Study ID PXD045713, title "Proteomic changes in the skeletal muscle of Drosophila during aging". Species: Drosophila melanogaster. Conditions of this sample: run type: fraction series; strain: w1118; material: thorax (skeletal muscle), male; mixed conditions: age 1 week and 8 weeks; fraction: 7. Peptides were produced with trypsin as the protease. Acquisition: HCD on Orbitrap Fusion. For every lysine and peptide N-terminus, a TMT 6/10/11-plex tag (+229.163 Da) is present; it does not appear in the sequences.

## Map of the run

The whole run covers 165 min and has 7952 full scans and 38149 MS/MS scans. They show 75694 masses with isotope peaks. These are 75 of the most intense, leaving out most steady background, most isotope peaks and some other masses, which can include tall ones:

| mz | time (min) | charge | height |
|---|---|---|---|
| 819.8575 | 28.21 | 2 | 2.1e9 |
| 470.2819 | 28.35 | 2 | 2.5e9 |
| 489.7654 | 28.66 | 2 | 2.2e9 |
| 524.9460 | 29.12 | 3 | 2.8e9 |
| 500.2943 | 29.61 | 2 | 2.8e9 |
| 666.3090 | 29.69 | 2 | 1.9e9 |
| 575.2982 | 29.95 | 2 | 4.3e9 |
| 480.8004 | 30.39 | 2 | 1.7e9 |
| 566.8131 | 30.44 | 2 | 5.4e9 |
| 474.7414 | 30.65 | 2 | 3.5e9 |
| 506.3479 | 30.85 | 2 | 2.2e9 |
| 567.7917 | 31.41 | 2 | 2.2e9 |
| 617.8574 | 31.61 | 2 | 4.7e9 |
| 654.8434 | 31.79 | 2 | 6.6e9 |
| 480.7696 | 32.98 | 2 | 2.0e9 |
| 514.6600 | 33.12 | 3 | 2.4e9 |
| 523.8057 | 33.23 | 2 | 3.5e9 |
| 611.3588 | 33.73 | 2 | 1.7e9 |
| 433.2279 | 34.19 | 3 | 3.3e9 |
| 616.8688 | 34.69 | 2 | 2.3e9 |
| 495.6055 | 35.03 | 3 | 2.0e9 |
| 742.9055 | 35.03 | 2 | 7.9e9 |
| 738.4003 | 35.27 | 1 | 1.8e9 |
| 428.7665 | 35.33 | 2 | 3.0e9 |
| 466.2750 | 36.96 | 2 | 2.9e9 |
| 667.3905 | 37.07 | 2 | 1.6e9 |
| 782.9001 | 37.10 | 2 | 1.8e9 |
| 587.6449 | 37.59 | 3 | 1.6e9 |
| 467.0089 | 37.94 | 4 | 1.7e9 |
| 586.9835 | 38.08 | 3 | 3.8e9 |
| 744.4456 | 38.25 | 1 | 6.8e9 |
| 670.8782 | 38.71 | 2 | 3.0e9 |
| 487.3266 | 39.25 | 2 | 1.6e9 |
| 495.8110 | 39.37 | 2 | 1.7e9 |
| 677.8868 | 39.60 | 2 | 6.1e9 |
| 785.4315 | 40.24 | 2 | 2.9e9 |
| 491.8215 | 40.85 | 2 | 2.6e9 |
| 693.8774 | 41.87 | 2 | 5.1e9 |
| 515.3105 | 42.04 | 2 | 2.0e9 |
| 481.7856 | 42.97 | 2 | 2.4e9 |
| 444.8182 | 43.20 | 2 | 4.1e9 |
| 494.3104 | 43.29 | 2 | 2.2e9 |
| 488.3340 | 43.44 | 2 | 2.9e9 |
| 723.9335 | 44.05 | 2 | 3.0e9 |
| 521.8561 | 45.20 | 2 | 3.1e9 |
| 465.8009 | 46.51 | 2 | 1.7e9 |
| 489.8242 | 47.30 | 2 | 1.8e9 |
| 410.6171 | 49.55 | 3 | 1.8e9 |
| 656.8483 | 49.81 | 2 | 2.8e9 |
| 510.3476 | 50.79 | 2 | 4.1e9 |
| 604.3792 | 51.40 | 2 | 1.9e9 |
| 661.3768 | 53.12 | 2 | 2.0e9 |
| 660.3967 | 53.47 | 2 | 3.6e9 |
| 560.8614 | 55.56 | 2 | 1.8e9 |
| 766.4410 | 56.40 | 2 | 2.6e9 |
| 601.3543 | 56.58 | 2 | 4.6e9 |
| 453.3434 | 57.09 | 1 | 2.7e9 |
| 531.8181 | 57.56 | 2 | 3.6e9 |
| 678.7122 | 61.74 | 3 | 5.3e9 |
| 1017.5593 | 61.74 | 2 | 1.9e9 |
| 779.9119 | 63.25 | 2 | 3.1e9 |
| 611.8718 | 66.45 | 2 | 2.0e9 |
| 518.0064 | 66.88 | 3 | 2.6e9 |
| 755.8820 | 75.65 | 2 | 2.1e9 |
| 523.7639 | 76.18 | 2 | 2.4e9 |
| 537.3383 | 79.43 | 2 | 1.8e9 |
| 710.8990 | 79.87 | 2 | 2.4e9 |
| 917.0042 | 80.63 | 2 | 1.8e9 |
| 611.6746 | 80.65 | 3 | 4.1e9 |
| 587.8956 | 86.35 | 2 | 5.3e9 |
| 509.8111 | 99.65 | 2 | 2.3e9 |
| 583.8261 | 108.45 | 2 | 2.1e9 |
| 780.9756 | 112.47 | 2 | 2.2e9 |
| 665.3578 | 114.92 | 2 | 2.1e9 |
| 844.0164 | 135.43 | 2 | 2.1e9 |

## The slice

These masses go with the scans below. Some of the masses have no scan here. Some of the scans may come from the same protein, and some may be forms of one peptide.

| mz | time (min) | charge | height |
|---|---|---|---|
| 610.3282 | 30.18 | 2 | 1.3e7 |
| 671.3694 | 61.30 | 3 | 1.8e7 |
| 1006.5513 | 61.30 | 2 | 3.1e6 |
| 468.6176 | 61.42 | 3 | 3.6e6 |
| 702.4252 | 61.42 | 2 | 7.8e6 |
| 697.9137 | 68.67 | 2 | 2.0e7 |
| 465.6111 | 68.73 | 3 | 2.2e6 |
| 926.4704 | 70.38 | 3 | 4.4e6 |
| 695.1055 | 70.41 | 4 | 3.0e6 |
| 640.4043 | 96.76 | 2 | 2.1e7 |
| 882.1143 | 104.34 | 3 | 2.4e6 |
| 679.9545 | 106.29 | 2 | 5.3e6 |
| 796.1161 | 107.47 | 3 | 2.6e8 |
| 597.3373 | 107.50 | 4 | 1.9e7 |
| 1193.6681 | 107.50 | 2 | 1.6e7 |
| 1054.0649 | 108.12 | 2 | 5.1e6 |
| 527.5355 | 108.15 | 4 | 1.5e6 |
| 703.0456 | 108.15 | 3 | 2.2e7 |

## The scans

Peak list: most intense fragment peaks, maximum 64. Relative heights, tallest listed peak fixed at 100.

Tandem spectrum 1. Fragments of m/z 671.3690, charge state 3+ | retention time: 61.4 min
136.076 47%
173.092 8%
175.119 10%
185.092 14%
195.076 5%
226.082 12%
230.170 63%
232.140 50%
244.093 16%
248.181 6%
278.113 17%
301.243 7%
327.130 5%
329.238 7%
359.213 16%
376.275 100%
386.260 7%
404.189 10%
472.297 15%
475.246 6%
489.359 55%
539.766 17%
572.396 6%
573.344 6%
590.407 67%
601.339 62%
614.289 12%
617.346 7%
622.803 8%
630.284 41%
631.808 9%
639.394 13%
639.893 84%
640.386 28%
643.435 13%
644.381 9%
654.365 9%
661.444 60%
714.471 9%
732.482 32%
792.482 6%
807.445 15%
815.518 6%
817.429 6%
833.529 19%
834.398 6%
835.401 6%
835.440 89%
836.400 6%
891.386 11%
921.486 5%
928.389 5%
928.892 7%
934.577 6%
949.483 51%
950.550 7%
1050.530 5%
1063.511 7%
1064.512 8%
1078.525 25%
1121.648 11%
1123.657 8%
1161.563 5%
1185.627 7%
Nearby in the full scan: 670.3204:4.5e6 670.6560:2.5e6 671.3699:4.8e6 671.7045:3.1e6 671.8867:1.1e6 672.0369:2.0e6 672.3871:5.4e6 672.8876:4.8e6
Interpreted peaks:
- Y immonium, 136.076
- internal TA, 173.092
- internal NE-H2O, 226.082
- cleaved tag, 230.170
- internal NE, 244.093
- internal YN, 278.113
- b1, 359.213
- y1, 376.275
- b2, 472.297
- y2, 489.359
- y3-H2O, 572.396
- a3, 573.344
- y3, 590.407
- b3, 601.339
- y4-H2O, 643.435
- b4-H2O, 654.365
- y4, 661.444
- y5-H2O, 714.471
- y5, 732.482
- a5, 807.445
- y6-H2O, 815.518
- b5-H2O, 817.429
- y6, 833.529
- b5, 835.440
- a6, 921.486
- y7, 934.577
- b6, 949.483
- a7, 1050.530
- b7, 1078.525
- b8-H2O, 1161.563
Proposed peptide: EIEAYNETTAATLK (firm)

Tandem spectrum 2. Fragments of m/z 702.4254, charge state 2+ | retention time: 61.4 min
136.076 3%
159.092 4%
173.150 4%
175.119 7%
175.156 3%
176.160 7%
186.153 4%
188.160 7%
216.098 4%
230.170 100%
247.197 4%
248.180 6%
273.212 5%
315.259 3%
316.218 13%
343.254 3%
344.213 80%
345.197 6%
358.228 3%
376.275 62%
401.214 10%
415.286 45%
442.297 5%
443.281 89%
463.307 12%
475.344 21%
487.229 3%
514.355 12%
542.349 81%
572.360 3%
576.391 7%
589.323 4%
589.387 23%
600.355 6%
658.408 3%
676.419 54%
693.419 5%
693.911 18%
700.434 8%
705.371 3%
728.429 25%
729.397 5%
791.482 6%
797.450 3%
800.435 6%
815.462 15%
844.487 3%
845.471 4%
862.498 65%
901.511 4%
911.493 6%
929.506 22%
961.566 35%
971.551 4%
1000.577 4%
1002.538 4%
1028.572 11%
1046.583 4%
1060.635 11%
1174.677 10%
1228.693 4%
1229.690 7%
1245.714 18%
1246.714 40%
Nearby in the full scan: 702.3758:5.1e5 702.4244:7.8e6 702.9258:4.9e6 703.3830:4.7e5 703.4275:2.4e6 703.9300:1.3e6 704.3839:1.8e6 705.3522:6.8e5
Interpreted peaks:
- W immonium, 159.092
- cleaved tag, 230.170
- a1, 316.218
- b1, 344.213
- y1, 376.275
- a2, 415.286
- b2, 443.281
- y2, 475.344
- internal VWSN, 487.229
- a3, 514.355
- b3, 542.349
- y3-NH3, 572.360
- y3, 589.387
- y4-H2O, 658.408
- y4, 676.419
- precursor-H2O 2+, 693.419
- precursor-NH3 2+, 693.911
- a4, 700.434
- b4, 728.429
- b5-H2O, 797.450
- b5, 815.462
- y5-H2O, 844.487
- y5-NH3, 845.471
- y5, 862.498
- a6, 901.511
- b6-H2O, 911.493
- b6, 929.506
- y6, 961.566
- a7, 1000.577
- b7, 1028.572
- y7, 1060.635
Proposed peptide: NVVWSNVK (firm)

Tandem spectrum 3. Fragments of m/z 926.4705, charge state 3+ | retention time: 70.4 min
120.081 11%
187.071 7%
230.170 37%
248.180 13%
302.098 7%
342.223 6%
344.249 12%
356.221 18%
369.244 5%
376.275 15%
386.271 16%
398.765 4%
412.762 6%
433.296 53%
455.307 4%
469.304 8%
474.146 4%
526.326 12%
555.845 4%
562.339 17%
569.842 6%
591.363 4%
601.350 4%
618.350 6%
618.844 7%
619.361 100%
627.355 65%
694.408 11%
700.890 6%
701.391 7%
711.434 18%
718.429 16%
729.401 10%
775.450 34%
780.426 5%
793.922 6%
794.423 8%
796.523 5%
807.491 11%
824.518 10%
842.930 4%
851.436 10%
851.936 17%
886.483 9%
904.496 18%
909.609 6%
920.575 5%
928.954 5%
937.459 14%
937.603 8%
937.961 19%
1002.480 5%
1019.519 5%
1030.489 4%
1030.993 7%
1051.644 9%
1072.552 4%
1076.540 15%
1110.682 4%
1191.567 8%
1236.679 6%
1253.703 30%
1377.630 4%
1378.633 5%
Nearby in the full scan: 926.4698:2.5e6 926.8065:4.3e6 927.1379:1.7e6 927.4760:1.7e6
Interpreted peaks:
- F immonium, 120.081
- internal GE, 187.071
- cleaved tag, 230.170
- internal GED, 302.098
- b4 2+, 356.221
- y1, 376.275
- b1, 386.271
- b5 2+, 412.762
- y2, 433.296
- b6 2+, 469.304
- b7 2+, 526.326
- y3, 562.339
- b8 2+, 569.842
- y4-H2O, 601.350
- b9-H2O 2+, 618.350
- b9-NH3 2+, 618.844
- y4, 619.361
- b9 2+, 627.355
- b4-NH3, 694.408
- b10 2+, 700.890
- b10 2+ M+1, 701.391
- b4, 711.434
- y5, 718.429
- b11 2+, 729.401
- y6, 775.450
- b12 2+, 793.922
- b12 2+ M+1, 794.423
- a5, 796.523
- b5-NH3, 807.491
- b5, 824.518
- b13 2+, 851.436
- b13 2+ M+1, 851.936
- y7-H2O, 886.483
- y7, 904.496
- a6, 909.609
- b6-NH3, 920.575
- b15 2+, 937.459
- b6, 937.603
- b15 2+ M+1, 937.961
- y8, 1019.519
- b17 2+, 1030.489
- b17 2+ M+1, 1030.993
- b7, 1051.644
- y9, 1076.540
- y10, 1191.567
- b9-NH3, 1236.679
- b9, 1253.703
- y12, 1377.630
- y12 M+1, 1378.633
Proposed peptide: RPVEILNSDFGEDGDEGVGEGK (firm)

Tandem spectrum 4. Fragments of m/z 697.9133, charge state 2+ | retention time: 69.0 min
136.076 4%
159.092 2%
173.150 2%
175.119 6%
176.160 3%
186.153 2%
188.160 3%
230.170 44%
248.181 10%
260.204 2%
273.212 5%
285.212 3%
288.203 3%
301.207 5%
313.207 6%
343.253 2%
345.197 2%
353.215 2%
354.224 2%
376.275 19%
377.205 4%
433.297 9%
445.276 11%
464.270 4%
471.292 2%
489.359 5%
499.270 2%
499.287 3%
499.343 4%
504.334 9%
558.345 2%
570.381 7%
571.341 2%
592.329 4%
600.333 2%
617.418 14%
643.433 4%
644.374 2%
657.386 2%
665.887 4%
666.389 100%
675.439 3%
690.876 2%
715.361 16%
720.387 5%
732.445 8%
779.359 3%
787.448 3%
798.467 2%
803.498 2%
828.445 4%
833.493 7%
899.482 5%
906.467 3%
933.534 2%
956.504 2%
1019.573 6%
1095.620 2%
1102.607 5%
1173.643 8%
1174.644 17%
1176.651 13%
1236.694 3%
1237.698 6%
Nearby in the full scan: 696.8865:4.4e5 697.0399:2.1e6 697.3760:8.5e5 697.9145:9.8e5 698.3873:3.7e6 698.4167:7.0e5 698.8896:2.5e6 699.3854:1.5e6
Interpreted peaks:
- Y immonium, 136.076
- W immonium, 159.092
- cleaved tag, 230.170
- a1, 273.212
- b1, 301.207
- y1, 376.275
- b2, 464.270
- y2, 489.359
- b3, 592.329
- y3, 675.439
- b4, 720.387
- y4, 803.498
- b5, 906.467
Proposed peptide: AYQQWLK (good)

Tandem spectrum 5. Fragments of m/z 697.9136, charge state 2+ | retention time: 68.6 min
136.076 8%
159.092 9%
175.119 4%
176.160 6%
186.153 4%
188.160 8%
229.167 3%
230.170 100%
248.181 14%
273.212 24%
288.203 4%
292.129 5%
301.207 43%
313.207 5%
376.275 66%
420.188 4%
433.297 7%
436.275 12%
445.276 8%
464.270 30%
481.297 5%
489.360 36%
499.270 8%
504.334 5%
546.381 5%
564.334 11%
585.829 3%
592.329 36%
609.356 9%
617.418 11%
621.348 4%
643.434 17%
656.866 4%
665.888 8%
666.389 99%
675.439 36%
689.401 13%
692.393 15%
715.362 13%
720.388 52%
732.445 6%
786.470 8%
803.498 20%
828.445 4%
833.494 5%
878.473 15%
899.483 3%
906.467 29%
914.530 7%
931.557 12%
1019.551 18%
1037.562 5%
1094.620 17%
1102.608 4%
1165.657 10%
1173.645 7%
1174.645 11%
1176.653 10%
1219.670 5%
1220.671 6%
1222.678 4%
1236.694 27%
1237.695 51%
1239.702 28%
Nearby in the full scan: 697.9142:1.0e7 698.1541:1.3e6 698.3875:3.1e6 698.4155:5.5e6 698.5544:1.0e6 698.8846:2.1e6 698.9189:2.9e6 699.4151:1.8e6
Same precursor as scan 4 and at about the same time. The peaks in common include that scan's b2, b3, b4, b5, y1, y2, y3 and y4.
Interpreted peaks:
- Y immonium, 136.076
- W immonium, 159.092
- cleaved tag, 230.170
- a1, 273.212
- internal YQ, 292.129
- b1, 301.207
- y1, 376.275
- internal YQQ, 420.188
- a2, 436.275
- b2, 464.270
- y2, 489.360
- a3, 564.334
- b3, 592.329
- y3, 675.439
- precursor-NH3 2+, 689.401
- a4, 692.393
- b4, 720.388
- y4-NH3, 786.470
- y4, 803.498
- a5, 878.473
- b5, 906.467
- y5-NH3, 914.530
- y5, 931.557
- b6, 1019.551
- y6, 1094.620
Proposed peptide: AYQQWLK (firm)

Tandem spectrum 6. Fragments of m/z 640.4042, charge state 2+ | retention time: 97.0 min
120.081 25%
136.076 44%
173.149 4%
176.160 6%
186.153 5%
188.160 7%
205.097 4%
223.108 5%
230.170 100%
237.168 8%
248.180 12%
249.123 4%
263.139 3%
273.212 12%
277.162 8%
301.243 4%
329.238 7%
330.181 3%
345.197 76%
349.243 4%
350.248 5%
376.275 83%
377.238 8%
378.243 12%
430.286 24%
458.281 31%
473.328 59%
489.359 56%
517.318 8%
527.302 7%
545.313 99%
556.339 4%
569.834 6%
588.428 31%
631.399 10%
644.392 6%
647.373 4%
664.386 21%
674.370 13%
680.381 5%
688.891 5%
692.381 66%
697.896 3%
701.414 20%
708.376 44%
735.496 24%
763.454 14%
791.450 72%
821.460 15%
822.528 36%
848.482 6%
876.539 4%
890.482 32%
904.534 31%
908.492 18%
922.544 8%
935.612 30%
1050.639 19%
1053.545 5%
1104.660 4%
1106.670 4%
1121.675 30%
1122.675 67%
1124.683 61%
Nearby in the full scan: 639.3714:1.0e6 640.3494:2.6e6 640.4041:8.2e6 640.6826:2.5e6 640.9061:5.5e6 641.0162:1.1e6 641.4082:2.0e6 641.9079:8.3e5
Interpreted peaks:
- F immonium, 120.081
- cleaved tag, 230.170
- b1, 345.197
- y1, 376.275
- a2, 430.286
- b2, 458.281
- y2, 489.359
- a3, 517.318
- b3-H2O, 527.302
- b3, 545.313
- y3, 588.428
- precursor-H2O 2+, 631.399
- a4, 664.386
- b4-H2O, 674.370
- b4, 692.381
- y4, 735.496
- a5, 763.454
- b5, 791.450
- y5, 822.528
- a6, 876.539
- b6, 904.534
- y6, 935.612
Proposed peptide: DLSFVLK (firm)

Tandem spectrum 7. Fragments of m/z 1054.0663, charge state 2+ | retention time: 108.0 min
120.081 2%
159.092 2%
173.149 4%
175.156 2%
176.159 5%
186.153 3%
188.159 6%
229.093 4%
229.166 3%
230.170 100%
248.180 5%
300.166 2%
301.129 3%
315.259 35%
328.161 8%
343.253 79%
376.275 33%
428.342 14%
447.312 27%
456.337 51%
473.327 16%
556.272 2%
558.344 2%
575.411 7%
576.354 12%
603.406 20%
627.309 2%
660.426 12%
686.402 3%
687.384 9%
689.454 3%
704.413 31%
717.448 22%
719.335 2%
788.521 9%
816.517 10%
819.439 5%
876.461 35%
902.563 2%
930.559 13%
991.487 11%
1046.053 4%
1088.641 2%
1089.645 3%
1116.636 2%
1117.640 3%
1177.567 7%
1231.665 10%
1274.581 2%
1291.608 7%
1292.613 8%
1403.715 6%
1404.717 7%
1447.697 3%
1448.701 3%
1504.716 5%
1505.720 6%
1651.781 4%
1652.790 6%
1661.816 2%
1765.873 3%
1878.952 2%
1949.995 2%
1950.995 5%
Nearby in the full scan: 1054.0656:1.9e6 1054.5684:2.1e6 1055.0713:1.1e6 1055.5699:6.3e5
Interpreted peaks:
- F immonium, 120.081
- W immonium, 159.092
- cleaved tag, 230.170
- internal NW, 301.129
- a1, 315.259
- internal GGVN, 328.161
- b1, 343.253
- y1, 376.275
- a2, 428.342
- y2, 447.312
- b2, 456.337
- y3-H2O, 558.344
- a3, 575.411
- y3, 576.354
- b3, 603.406
- b4, 660.426
- y4-H2O, 686.402
- y4-NH3, 687.384
- a5, 689.454
- y4, 704.413
- b5, 717.448
- a6, 788.521
- b6, 816.517
- y5, 819.439
- y6, 876.461
- a7, 902.563
- b7, 930.559
- y7, 991.487
- a8, 1088.641
- a8 M+1, 1089.645
- b8, 1116.636
- b8 M+1, 1117.640
- y8, 1177.567
- b9, 1231.665
- y9-NH3, 1274.581
- y9, 1291.608
- y9 M+1, 1292.613
- b11, 1403.715
- b11 M+1, 1404.717
- y11, 1447.697
- y11 M+1, 1448.701
- y12, 1504.716
- y12 M+1, 1505.720
- y13, 1651.781
- y13 M+1, 1652.790
Proposed peptide: LIFGGVNWDGDQEAK (firm)

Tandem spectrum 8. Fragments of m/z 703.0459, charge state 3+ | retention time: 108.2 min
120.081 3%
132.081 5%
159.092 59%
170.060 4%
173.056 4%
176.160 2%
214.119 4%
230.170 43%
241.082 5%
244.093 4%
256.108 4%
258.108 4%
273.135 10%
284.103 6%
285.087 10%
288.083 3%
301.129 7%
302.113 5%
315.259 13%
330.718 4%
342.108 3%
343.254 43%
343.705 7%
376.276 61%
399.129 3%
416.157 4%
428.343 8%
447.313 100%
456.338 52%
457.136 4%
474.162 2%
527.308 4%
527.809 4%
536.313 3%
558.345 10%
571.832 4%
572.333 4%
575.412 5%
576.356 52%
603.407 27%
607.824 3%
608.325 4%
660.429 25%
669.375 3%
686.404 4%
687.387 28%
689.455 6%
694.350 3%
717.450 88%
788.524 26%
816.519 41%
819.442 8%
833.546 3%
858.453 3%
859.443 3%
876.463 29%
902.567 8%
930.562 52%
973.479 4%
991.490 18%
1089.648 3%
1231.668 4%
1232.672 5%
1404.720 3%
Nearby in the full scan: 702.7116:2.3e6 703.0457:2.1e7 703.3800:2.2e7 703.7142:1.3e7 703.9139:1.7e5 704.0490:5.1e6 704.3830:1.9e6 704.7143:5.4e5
Same neutral mass as scan 7, in a different charge state and at about the same time. Recurring here: that scan's b7, b9, y1, y2, y3, y5, y6 and y7.
Interpreted peaks:
- F immonium, 120.081
- W immonium, 159.092
- internal DG, 173.056
- internal VN, 214.119
- cleaved tag, 230.170
- internal DQ, 244.093
- internal QE, 258.108
- internal NW-CO, 273.135
- internal DGD, 288.083
- internal NW, 301.129
- internal WD, 302.113
- a1, 315.259
- b1, 343.254
- y4-H2O 2+, 343.705
- y1, 376.276
- internal NWD, 416.157
- a2, 428.343
- y2, 447.313
- b2, 456.338
- internal WDGD, 474.162
- y3-H2O, 558.345
- a3, 575.412
- y3, 576.356
- b3, 603.407
- b4, 660.429
- y4-H2O, 686.404
- y4-NH3, 687.387
- a5, 689.455
- b5, 717.450
- a6, 788.524
- b6, 816.519
- y5, 819.442
- y6-H2O, 858.453
- y6-NH3, 859.443
- y6, 876.463
- a7, 902.567
- b7, 930.562
- y7-H2O, 973.479
- y7, 991.490
- b9, 1231.668
- b9 M+1, 1232.672
Proposed peptide: LIFGGVNWDGDQEAK (firm)

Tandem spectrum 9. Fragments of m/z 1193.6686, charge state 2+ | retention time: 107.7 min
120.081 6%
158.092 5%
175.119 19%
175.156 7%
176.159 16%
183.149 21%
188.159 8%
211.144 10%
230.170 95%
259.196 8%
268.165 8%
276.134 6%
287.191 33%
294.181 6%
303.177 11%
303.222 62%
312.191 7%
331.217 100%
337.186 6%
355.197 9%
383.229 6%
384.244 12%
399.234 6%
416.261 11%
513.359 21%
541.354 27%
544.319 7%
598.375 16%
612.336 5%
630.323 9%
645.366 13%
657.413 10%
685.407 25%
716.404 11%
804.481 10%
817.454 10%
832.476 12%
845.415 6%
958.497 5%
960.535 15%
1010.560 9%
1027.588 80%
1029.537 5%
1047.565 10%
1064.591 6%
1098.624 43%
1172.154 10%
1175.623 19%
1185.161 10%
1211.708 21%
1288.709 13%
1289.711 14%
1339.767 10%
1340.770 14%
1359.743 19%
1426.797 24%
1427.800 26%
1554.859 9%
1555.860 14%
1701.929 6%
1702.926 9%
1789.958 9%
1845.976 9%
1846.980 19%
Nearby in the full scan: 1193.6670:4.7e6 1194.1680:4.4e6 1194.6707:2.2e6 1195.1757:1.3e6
Interpreted peaks:
- F immonium, 120.081
- y1-NH3, 158.092
- y1, 175.119
- internal PI-CO, 183.149
- internal PI, 211.144
- cleaved tag, 230.170
- internal PIG, 268.165
- internal FQ, 276.134
- internal PLT-H2O, 294.181
- y3, 303.177
- a1, 303.222
- internal PLT, 312.191
- b1, 331.217
- internal PIGS, 355.197
- internal APLT, 383.229
- y4-NH3, 399.234
- y4, 416.261
- a3, 513.359
- b3, 541.354
- y5, 544.319
- b4, 598.375
- internal PLTATQ, 612.336
- internal PIGSFQ, 630.323
- y6, 645.366
- a5, 657.413
- b5, 685.407
- y7, 716.404
- a6, 804.481
- y8, 817.454
- b6, 832.476
- b7, 960.535
- y10-NH3, 1010.560
- y10, 1027.588
- b8, 1047.565
- y11, 1098.624
- b9, 1175.623
- precursor-NH3 2+, 1185.161
- y12, 1211.708
- b10, 1288.709
- b10 M+1, 1289.711
- y13, 1339.767
- y13 M+1, 1340.770
- b11, 1359.743
- y14, 1426.797
- y14 M+1, 1427.800
- y15, 1554.859
- y15 M+1, 1555.860
- y16, 1701.929
- y16 M+1, 1702.926
- y18, 1845.976
- y18 M+1, 1846.980
Proposed peptide: TPIGSFQSQLAPLTATQLGAR (firm)

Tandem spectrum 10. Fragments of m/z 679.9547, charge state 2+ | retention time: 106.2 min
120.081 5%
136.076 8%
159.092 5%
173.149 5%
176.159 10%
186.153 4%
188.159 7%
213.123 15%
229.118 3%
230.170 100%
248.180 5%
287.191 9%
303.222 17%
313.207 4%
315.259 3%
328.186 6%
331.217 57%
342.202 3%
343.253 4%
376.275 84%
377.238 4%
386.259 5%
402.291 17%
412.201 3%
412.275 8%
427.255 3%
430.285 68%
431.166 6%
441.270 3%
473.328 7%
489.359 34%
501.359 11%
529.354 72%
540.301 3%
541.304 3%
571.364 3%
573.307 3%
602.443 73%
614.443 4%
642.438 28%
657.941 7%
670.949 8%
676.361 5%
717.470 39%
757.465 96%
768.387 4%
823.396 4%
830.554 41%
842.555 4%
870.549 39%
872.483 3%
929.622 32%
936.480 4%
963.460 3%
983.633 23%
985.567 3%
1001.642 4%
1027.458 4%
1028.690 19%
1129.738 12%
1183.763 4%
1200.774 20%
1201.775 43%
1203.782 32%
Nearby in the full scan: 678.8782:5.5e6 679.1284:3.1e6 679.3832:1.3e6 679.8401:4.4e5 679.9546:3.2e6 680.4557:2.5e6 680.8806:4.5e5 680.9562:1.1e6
Interpreted peaks:
- internal ID, 229.118
- cleaved tag, 230.170
- a1, 303.222
- internal VID, 328.186
- b1, 331.217
- internal IDL, 342.202
- y1, 376.275
- a2, 402.291
- b2-H2O, 412.275
- internal VVID, 427.255
- b2, 430.285
- internal VIDL, 441.270
- y2, 489.359
- a3, 501.359
- b3, 529.354
- y3, 602.443
- a4, 614.443
- b4, 642.438
- precursor-H2O 2+, 670.949
- y4, 717.470
- b5, 757.465
- y5, 830.554
- a6, 842.555
- b6, 870.549
- y6, 929.622
- b7, 983.633
- y7, 1028.690
Proposed peptide: TVVIDLIK (firm)

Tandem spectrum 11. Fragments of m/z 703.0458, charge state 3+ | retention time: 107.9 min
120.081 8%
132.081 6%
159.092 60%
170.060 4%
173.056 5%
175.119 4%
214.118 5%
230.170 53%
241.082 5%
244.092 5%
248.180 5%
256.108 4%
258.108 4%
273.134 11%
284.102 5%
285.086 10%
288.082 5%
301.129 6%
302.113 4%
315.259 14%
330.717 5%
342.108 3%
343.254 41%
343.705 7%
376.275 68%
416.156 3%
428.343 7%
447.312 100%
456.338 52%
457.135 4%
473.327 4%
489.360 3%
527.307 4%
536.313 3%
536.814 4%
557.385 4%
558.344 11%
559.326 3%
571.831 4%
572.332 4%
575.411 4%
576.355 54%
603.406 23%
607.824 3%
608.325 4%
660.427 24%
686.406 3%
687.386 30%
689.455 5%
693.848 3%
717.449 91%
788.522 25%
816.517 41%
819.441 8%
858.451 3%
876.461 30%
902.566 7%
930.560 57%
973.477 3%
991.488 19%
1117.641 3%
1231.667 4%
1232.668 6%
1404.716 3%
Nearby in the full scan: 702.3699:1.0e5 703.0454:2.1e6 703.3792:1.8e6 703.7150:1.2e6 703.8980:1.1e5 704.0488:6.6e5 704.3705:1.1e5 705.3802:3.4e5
Same precursor as scan 8 and at about the same time. The peaks in common include scan 8's b7, b9, y1, y2, y3, y5, y6 and y7.
Interpreted peaks:
- F immonium, 120.081
- W immonium, 159.092
- internal DG, 173.056
- internal VN, 214.118
- cleaved tag, 230.170
- internal DQ, 244.092
- internal QE, 258.108
- internal NW-CO, 273.134
- internal DGD, 288.082
- internal NW, 301.129
- internal WD, 302.113
- a1, 315.259
- b1, 343.254
- y4-H2O 2+, 343.705
- y1, 376.275
- internal NWD, 416.156
- a2, 428.343
- y2, 447.312
- b2, 456.338
- y3-H2O, 558.344
- y3-NH3, 559.326
- a3, 575.411
- y3, 576.355
- b3, 603.406
- b4, 660.427
- y4-H2O, 686.406
- y4-NH3, 687.386
- a5, 689.455
- b5, 717.449
- a6, 788.522
- b6, 816.517
- y5, 819.441
- y6-H2O, 858.451
- y6, 876.461
- a7, 902.566
- b7, 930.560
- y7-H2O, 973.477
- y7, 991.488
- b9, 1231.667
Proposed peptide: LIFGGVNWDGDQEAK (firm)

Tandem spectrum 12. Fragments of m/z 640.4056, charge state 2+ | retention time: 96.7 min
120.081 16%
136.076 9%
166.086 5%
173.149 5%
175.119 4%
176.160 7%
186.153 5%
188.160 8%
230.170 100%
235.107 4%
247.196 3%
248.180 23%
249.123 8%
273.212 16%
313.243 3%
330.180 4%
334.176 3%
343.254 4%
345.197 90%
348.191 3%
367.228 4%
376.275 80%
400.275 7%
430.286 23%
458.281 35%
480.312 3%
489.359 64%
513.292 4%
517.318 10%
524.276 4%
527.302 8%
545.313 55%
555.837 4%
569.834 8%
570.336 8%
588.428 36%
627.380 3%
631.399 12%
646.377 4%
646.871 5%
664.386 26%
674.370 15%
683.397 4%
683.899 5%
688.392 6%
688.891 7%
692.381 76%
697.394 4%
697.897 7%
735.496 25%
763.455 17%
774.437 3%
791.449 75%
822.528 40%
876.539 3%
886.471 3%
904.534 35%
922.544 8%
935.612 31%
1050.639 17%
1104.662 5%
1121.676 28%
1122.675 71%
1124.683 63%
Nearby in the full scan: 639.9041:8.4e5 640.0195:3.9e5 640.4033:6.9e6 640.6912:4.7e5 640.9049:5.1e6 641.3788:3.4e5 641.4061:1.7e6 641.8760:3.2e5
The same precursor as scan 6 and at about the same time. Recurring here: scan 6's b5, b6, y1, y2, y3, y4, y5 and y6.
Interpreted peaks:
- F immonium, 120.081
- cleaved tag, 230.170
- internal SF, 235.107
- internal LSF-H2O, 330.180
- internal SFV, 334.176
- b1, 345.197
- internal LSF, 348.191
- y1, 376.275
- a2, 430.286
- b2, 458.281
- y2, 489.359
- a3, 517.318
- b3-H2O, 527.302
- b3, 545.313
- y3, 588.428
- precursor-H2O 2+, 631.399
- a4, 664.386
- b4-H2O, 674.370
- b4, 692.381
- y4, 735.496
- a5, 763.455
- b5, 791.449
- y5, 822.528
- a6, 876.539
- b6, 904.534
- y6, 935.612
Proposed peptide: DLSFVLK (firm)

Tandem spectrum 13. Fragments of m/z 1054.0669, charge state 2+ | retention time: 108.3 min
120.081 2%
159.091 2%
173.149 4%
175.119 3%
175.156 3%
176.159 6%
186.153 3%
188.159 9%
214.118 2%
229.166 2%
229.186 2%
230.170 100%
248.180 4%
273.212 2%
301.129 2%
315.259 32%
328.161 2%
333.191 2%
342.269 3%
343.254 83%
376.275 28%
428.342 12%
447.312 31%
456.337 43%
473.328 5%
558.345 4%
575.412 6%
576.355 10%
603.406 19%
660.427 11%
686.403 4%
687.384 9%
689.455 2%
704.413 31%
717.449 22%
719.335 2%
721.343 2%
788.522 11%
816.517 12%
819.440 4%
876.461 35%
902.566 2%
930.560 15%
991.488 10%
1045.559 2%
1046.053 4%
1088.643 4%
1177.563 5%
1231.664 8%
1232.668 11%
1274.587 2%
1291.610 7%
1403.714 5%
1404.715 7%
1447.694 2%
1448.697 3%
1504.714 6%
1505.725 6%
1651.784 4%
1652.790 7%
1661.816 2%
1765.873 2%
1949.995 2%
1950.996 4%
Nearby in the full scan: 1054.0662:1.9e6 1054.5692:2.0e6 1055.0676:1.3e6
Same precursor as scan 7 and at about the same time. Shared peaks include that scan's y5, y6, y7, y8, y9, y11, y12 and y13.
Interpreted peaks:
- F immonium, 120.081
- W immonium, 159.091
- internal VN, 214.118
- cleaved tag, 230.170
- internal NW, 301.129
- a1, 315.259
- internal GGVN, 328.161
- b1, 343.254
- y1, 376.275
- a2, 428.342
- y2, 447.312
- b2, 456.337
- y3-H2O, 558.345
- a3, 575.412
- y3, 576.355
- b3, 603.406
- b4, 660.427
- y4-H2O, 686.403
- y4-NH3, 687.384
- a5, 689.455
- y4, 704.413
- b5, 717.449
- a6, 788.522
- b6, 816.517
- y5, 819.440
- y6, 876.461
- a7, 902.566
- b7, 930.560
- y7, 991.488
- precursor-NH3 2+, 1045.559
- precursor-NH3 2+ M+1, 1046.053
- y8, 1177.563
- b9, 1231.664
- b9 M+1, 1232.668
- y9-NH3, 1274.587
- y9, 1291.610
- b11, 1403.714
- b11 M+1, 1404.715
- y11, 1447.694
- y11 M+1, 1448.697
- y12, 1504.714
- y12 M+1, 1505.725
- y13, 1651.784
- y13 M+1, 1652.790
Proposed peptide: LIFGGVNWDGDQEAK (firm)

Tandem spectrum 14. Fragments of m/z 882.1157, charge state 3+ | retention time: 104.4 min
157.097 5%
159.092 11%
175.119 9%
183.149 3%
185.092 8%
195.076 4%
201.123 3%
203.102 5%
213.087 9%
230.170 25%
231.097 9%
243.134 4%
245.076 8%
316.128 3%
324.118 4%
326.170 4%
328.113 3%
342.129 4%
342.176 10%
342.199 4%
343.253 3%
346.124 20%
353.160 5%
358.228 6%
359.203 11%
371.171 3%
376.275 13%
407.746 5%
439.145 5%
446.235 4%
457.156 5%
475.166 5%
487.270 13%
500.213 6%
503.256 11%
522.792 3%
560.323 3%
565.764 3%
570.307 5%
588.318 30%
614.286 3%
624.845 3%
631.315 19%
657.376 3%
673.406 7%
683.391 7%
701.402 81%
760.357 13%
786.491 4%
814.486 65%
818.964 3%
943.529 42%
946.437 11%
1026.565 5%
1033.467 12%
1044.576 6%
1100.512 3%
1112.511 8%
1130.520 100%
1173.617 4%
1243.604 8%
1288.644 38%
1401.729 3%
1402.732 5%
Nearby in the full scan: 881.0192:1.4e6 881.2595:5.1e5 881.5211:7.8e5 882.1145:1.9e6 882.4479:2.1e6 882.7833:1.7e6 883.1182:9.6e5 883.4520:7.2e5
Interpreted peaks:
- internal PS-CO, 157.097
- W immonium, 159.092
- y1, 175.119
- internal PS, 185.092
- internal ET-CO, 203.102
- internal ET-H2O, 213.087
- cleaved tag, 230.170
- internal ET, 231.097
- internal IE, 243.134
- internal ED, 245.076
- internal WE, 316.128
- internal TED-H2O, 328.113
- y3-NH3, 342.176
- internal DLL, 342.199
- internal TED, 346.124
- internal PSW-H2O, 353.160
- b1, 358.228
- y3, 359.203
- internal PSW, 371.171
- y4, 446.235
- internal ETED, 475.166
- b2, 487.270
- internal PSWE, 500.213
- y5, 503.256
- a3, 560.323
- y10 2+, 565.764
- b3-H2O, 570.307
- b3, 588.318
- y6-NH3, 614.286
- y6, 631.315
- a4, 673.406
- b4-H2O, 683.391
- b4, 701.402
- y7, 760.357
- a5, 786.491
- b5, 814.486
- b6, 943.529
- y8, 946.437
- b7-H2O, 1026.565
- y9, 1033.467
- b7, 1044.576
- y10-H2O, 1112.511
- y10, 1130.520
- b8, 1173.617
- y11, 1243.604
- b9, 1288.644
- b10, 1401.729
- b10 M+1, 1402.732
Proposed peptide: QETLIETEDLLPSWEQGSPSR (firm)

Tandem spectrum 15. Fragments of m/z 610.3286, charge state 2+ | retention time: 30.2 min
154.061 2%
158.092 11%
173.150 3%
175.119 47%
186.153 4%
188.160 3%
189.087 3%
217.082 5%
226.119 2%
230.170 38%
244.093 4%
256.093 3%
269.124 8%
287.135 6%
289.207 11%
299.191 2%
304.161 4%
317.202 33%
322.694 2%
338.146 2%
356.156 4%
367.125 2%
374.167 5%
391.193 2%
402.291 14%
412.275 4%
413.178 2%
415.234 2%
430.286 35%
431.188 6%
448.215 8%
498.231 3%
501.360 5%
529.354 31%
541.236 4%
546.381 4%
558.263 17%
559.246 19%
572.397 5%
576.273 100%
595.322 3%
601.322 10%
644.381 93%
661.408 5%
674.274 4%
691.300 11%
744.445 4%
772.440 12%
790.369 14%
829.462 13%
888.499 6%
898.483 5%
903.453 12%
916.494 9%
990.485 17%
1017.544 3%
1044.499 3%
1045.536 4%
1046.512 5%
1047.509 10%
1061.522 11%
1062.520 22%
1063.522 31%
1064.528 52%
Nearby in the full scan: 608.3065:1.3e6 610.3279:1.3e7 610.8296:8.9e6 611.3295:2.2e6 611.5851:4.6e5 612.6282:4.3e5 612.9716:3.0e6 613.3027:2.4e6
Interpreted peaks:
- y1-NH3, 158.092
- y1, 175.119
- cleaved tag, 230.170
- y2-NH3, 287.135
- a1, 289.207
- y2, 304.161
- b1, 317.202
- y3-NH3, 374.167
- y3, 391.193
- a2, 402.291
- b2-H2O, 412.275
- b5 2+, 415.234
- b2, 430.286
- precursor-H2O 2+, 601.322
- y6, 790.369
- b5, 829.462
- a6, 888.499
- b6-H2O, 898.483
- y7, 903.453
- b6, 916.494
- a7, 1017.544
- b7, 1045.536
Proposed peptide: SLNERSER (speculative)

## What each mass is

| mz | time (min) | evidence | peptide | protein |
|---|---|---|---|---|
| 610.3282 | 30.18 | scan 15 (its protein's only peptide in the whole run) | SLNERSER (only a guess) | nolo, if the peptide is right (rests on one peptide) |
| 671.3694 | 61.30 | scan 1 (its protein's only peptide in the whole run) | EIEAYNETTAATLK | exo84-RA (rests on one peptide) |
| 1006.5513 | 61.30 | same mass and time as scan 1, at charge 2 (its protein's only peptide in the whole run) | EIEAYNETTAATLK | exo84-RA (rests on one peptide) |
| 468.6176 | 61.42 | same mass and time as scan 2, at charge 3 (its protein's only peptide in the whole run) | NVVWSNVK | RE60105p (Q9VU04) (rests on one peptide) |
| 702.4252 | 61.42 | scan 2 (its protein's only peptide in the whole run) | NVVWSNVK | RE60105p (Q9VU04) (rests on one peptide) |
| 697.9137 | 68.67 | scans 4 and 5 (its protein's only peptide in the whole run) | AYQQWLK | Nepl15 (rests on one peptide) |
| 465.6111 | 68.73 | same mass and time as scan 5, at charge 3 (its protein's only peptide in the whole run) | AYQQWLK | Nepl15 (rests on one peptide) |
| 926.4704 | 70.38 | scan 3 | RPVEILNSDFGEDGDEGVGEGK | wdb |
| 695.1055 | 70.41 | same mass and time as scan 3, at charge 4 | RPVEILNSDFGEDGDEGVGEGK | wdb |
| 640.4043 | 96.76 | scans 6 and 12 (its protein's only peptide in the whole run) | DLSFVLK | IP12379p (Q29QT8) (rests on one peptide) |
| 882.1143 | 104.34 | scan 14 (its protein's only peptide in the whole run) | QETLIETEDLLPSWEQGSPSR | Tmem186 (rests on one peptide) |
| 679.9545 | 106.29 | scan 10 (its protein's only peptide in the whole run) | TVVIDLIK | RfC38 (rests on one peptide) |
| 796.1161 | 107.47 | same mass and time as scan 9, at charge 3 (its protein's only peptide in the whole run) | TPIGSFQSQLAPLTATQLGAR | Acat1 (rests on one peptide) |
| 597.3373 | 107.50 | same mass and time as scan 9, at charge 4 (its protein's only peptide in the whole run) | TPIGSFQSQLAPLTATQLGAR | Acat1 (rests on one peptide) |
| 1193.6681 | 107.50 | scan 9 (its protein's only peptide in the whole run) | TPIGSFQSQLAPLTATQLGAR | Acat1 (rests on one peptide) |
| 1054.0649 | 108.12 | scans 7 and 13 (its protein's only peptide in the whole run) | LIFGGVNWDGDQEAK | Arl6IP1 (rests on one peptide) |
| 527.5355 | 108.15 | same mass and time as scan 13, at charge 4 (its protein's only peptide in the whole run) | LIFGGVNWDGDQEAK | Arl6IP1 (rests on one peptide) |
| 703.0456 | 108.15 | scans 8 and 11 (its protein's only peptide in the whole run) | LIFGGVNWDGDQEAK | Arl6IP1 (rests on one peptide) |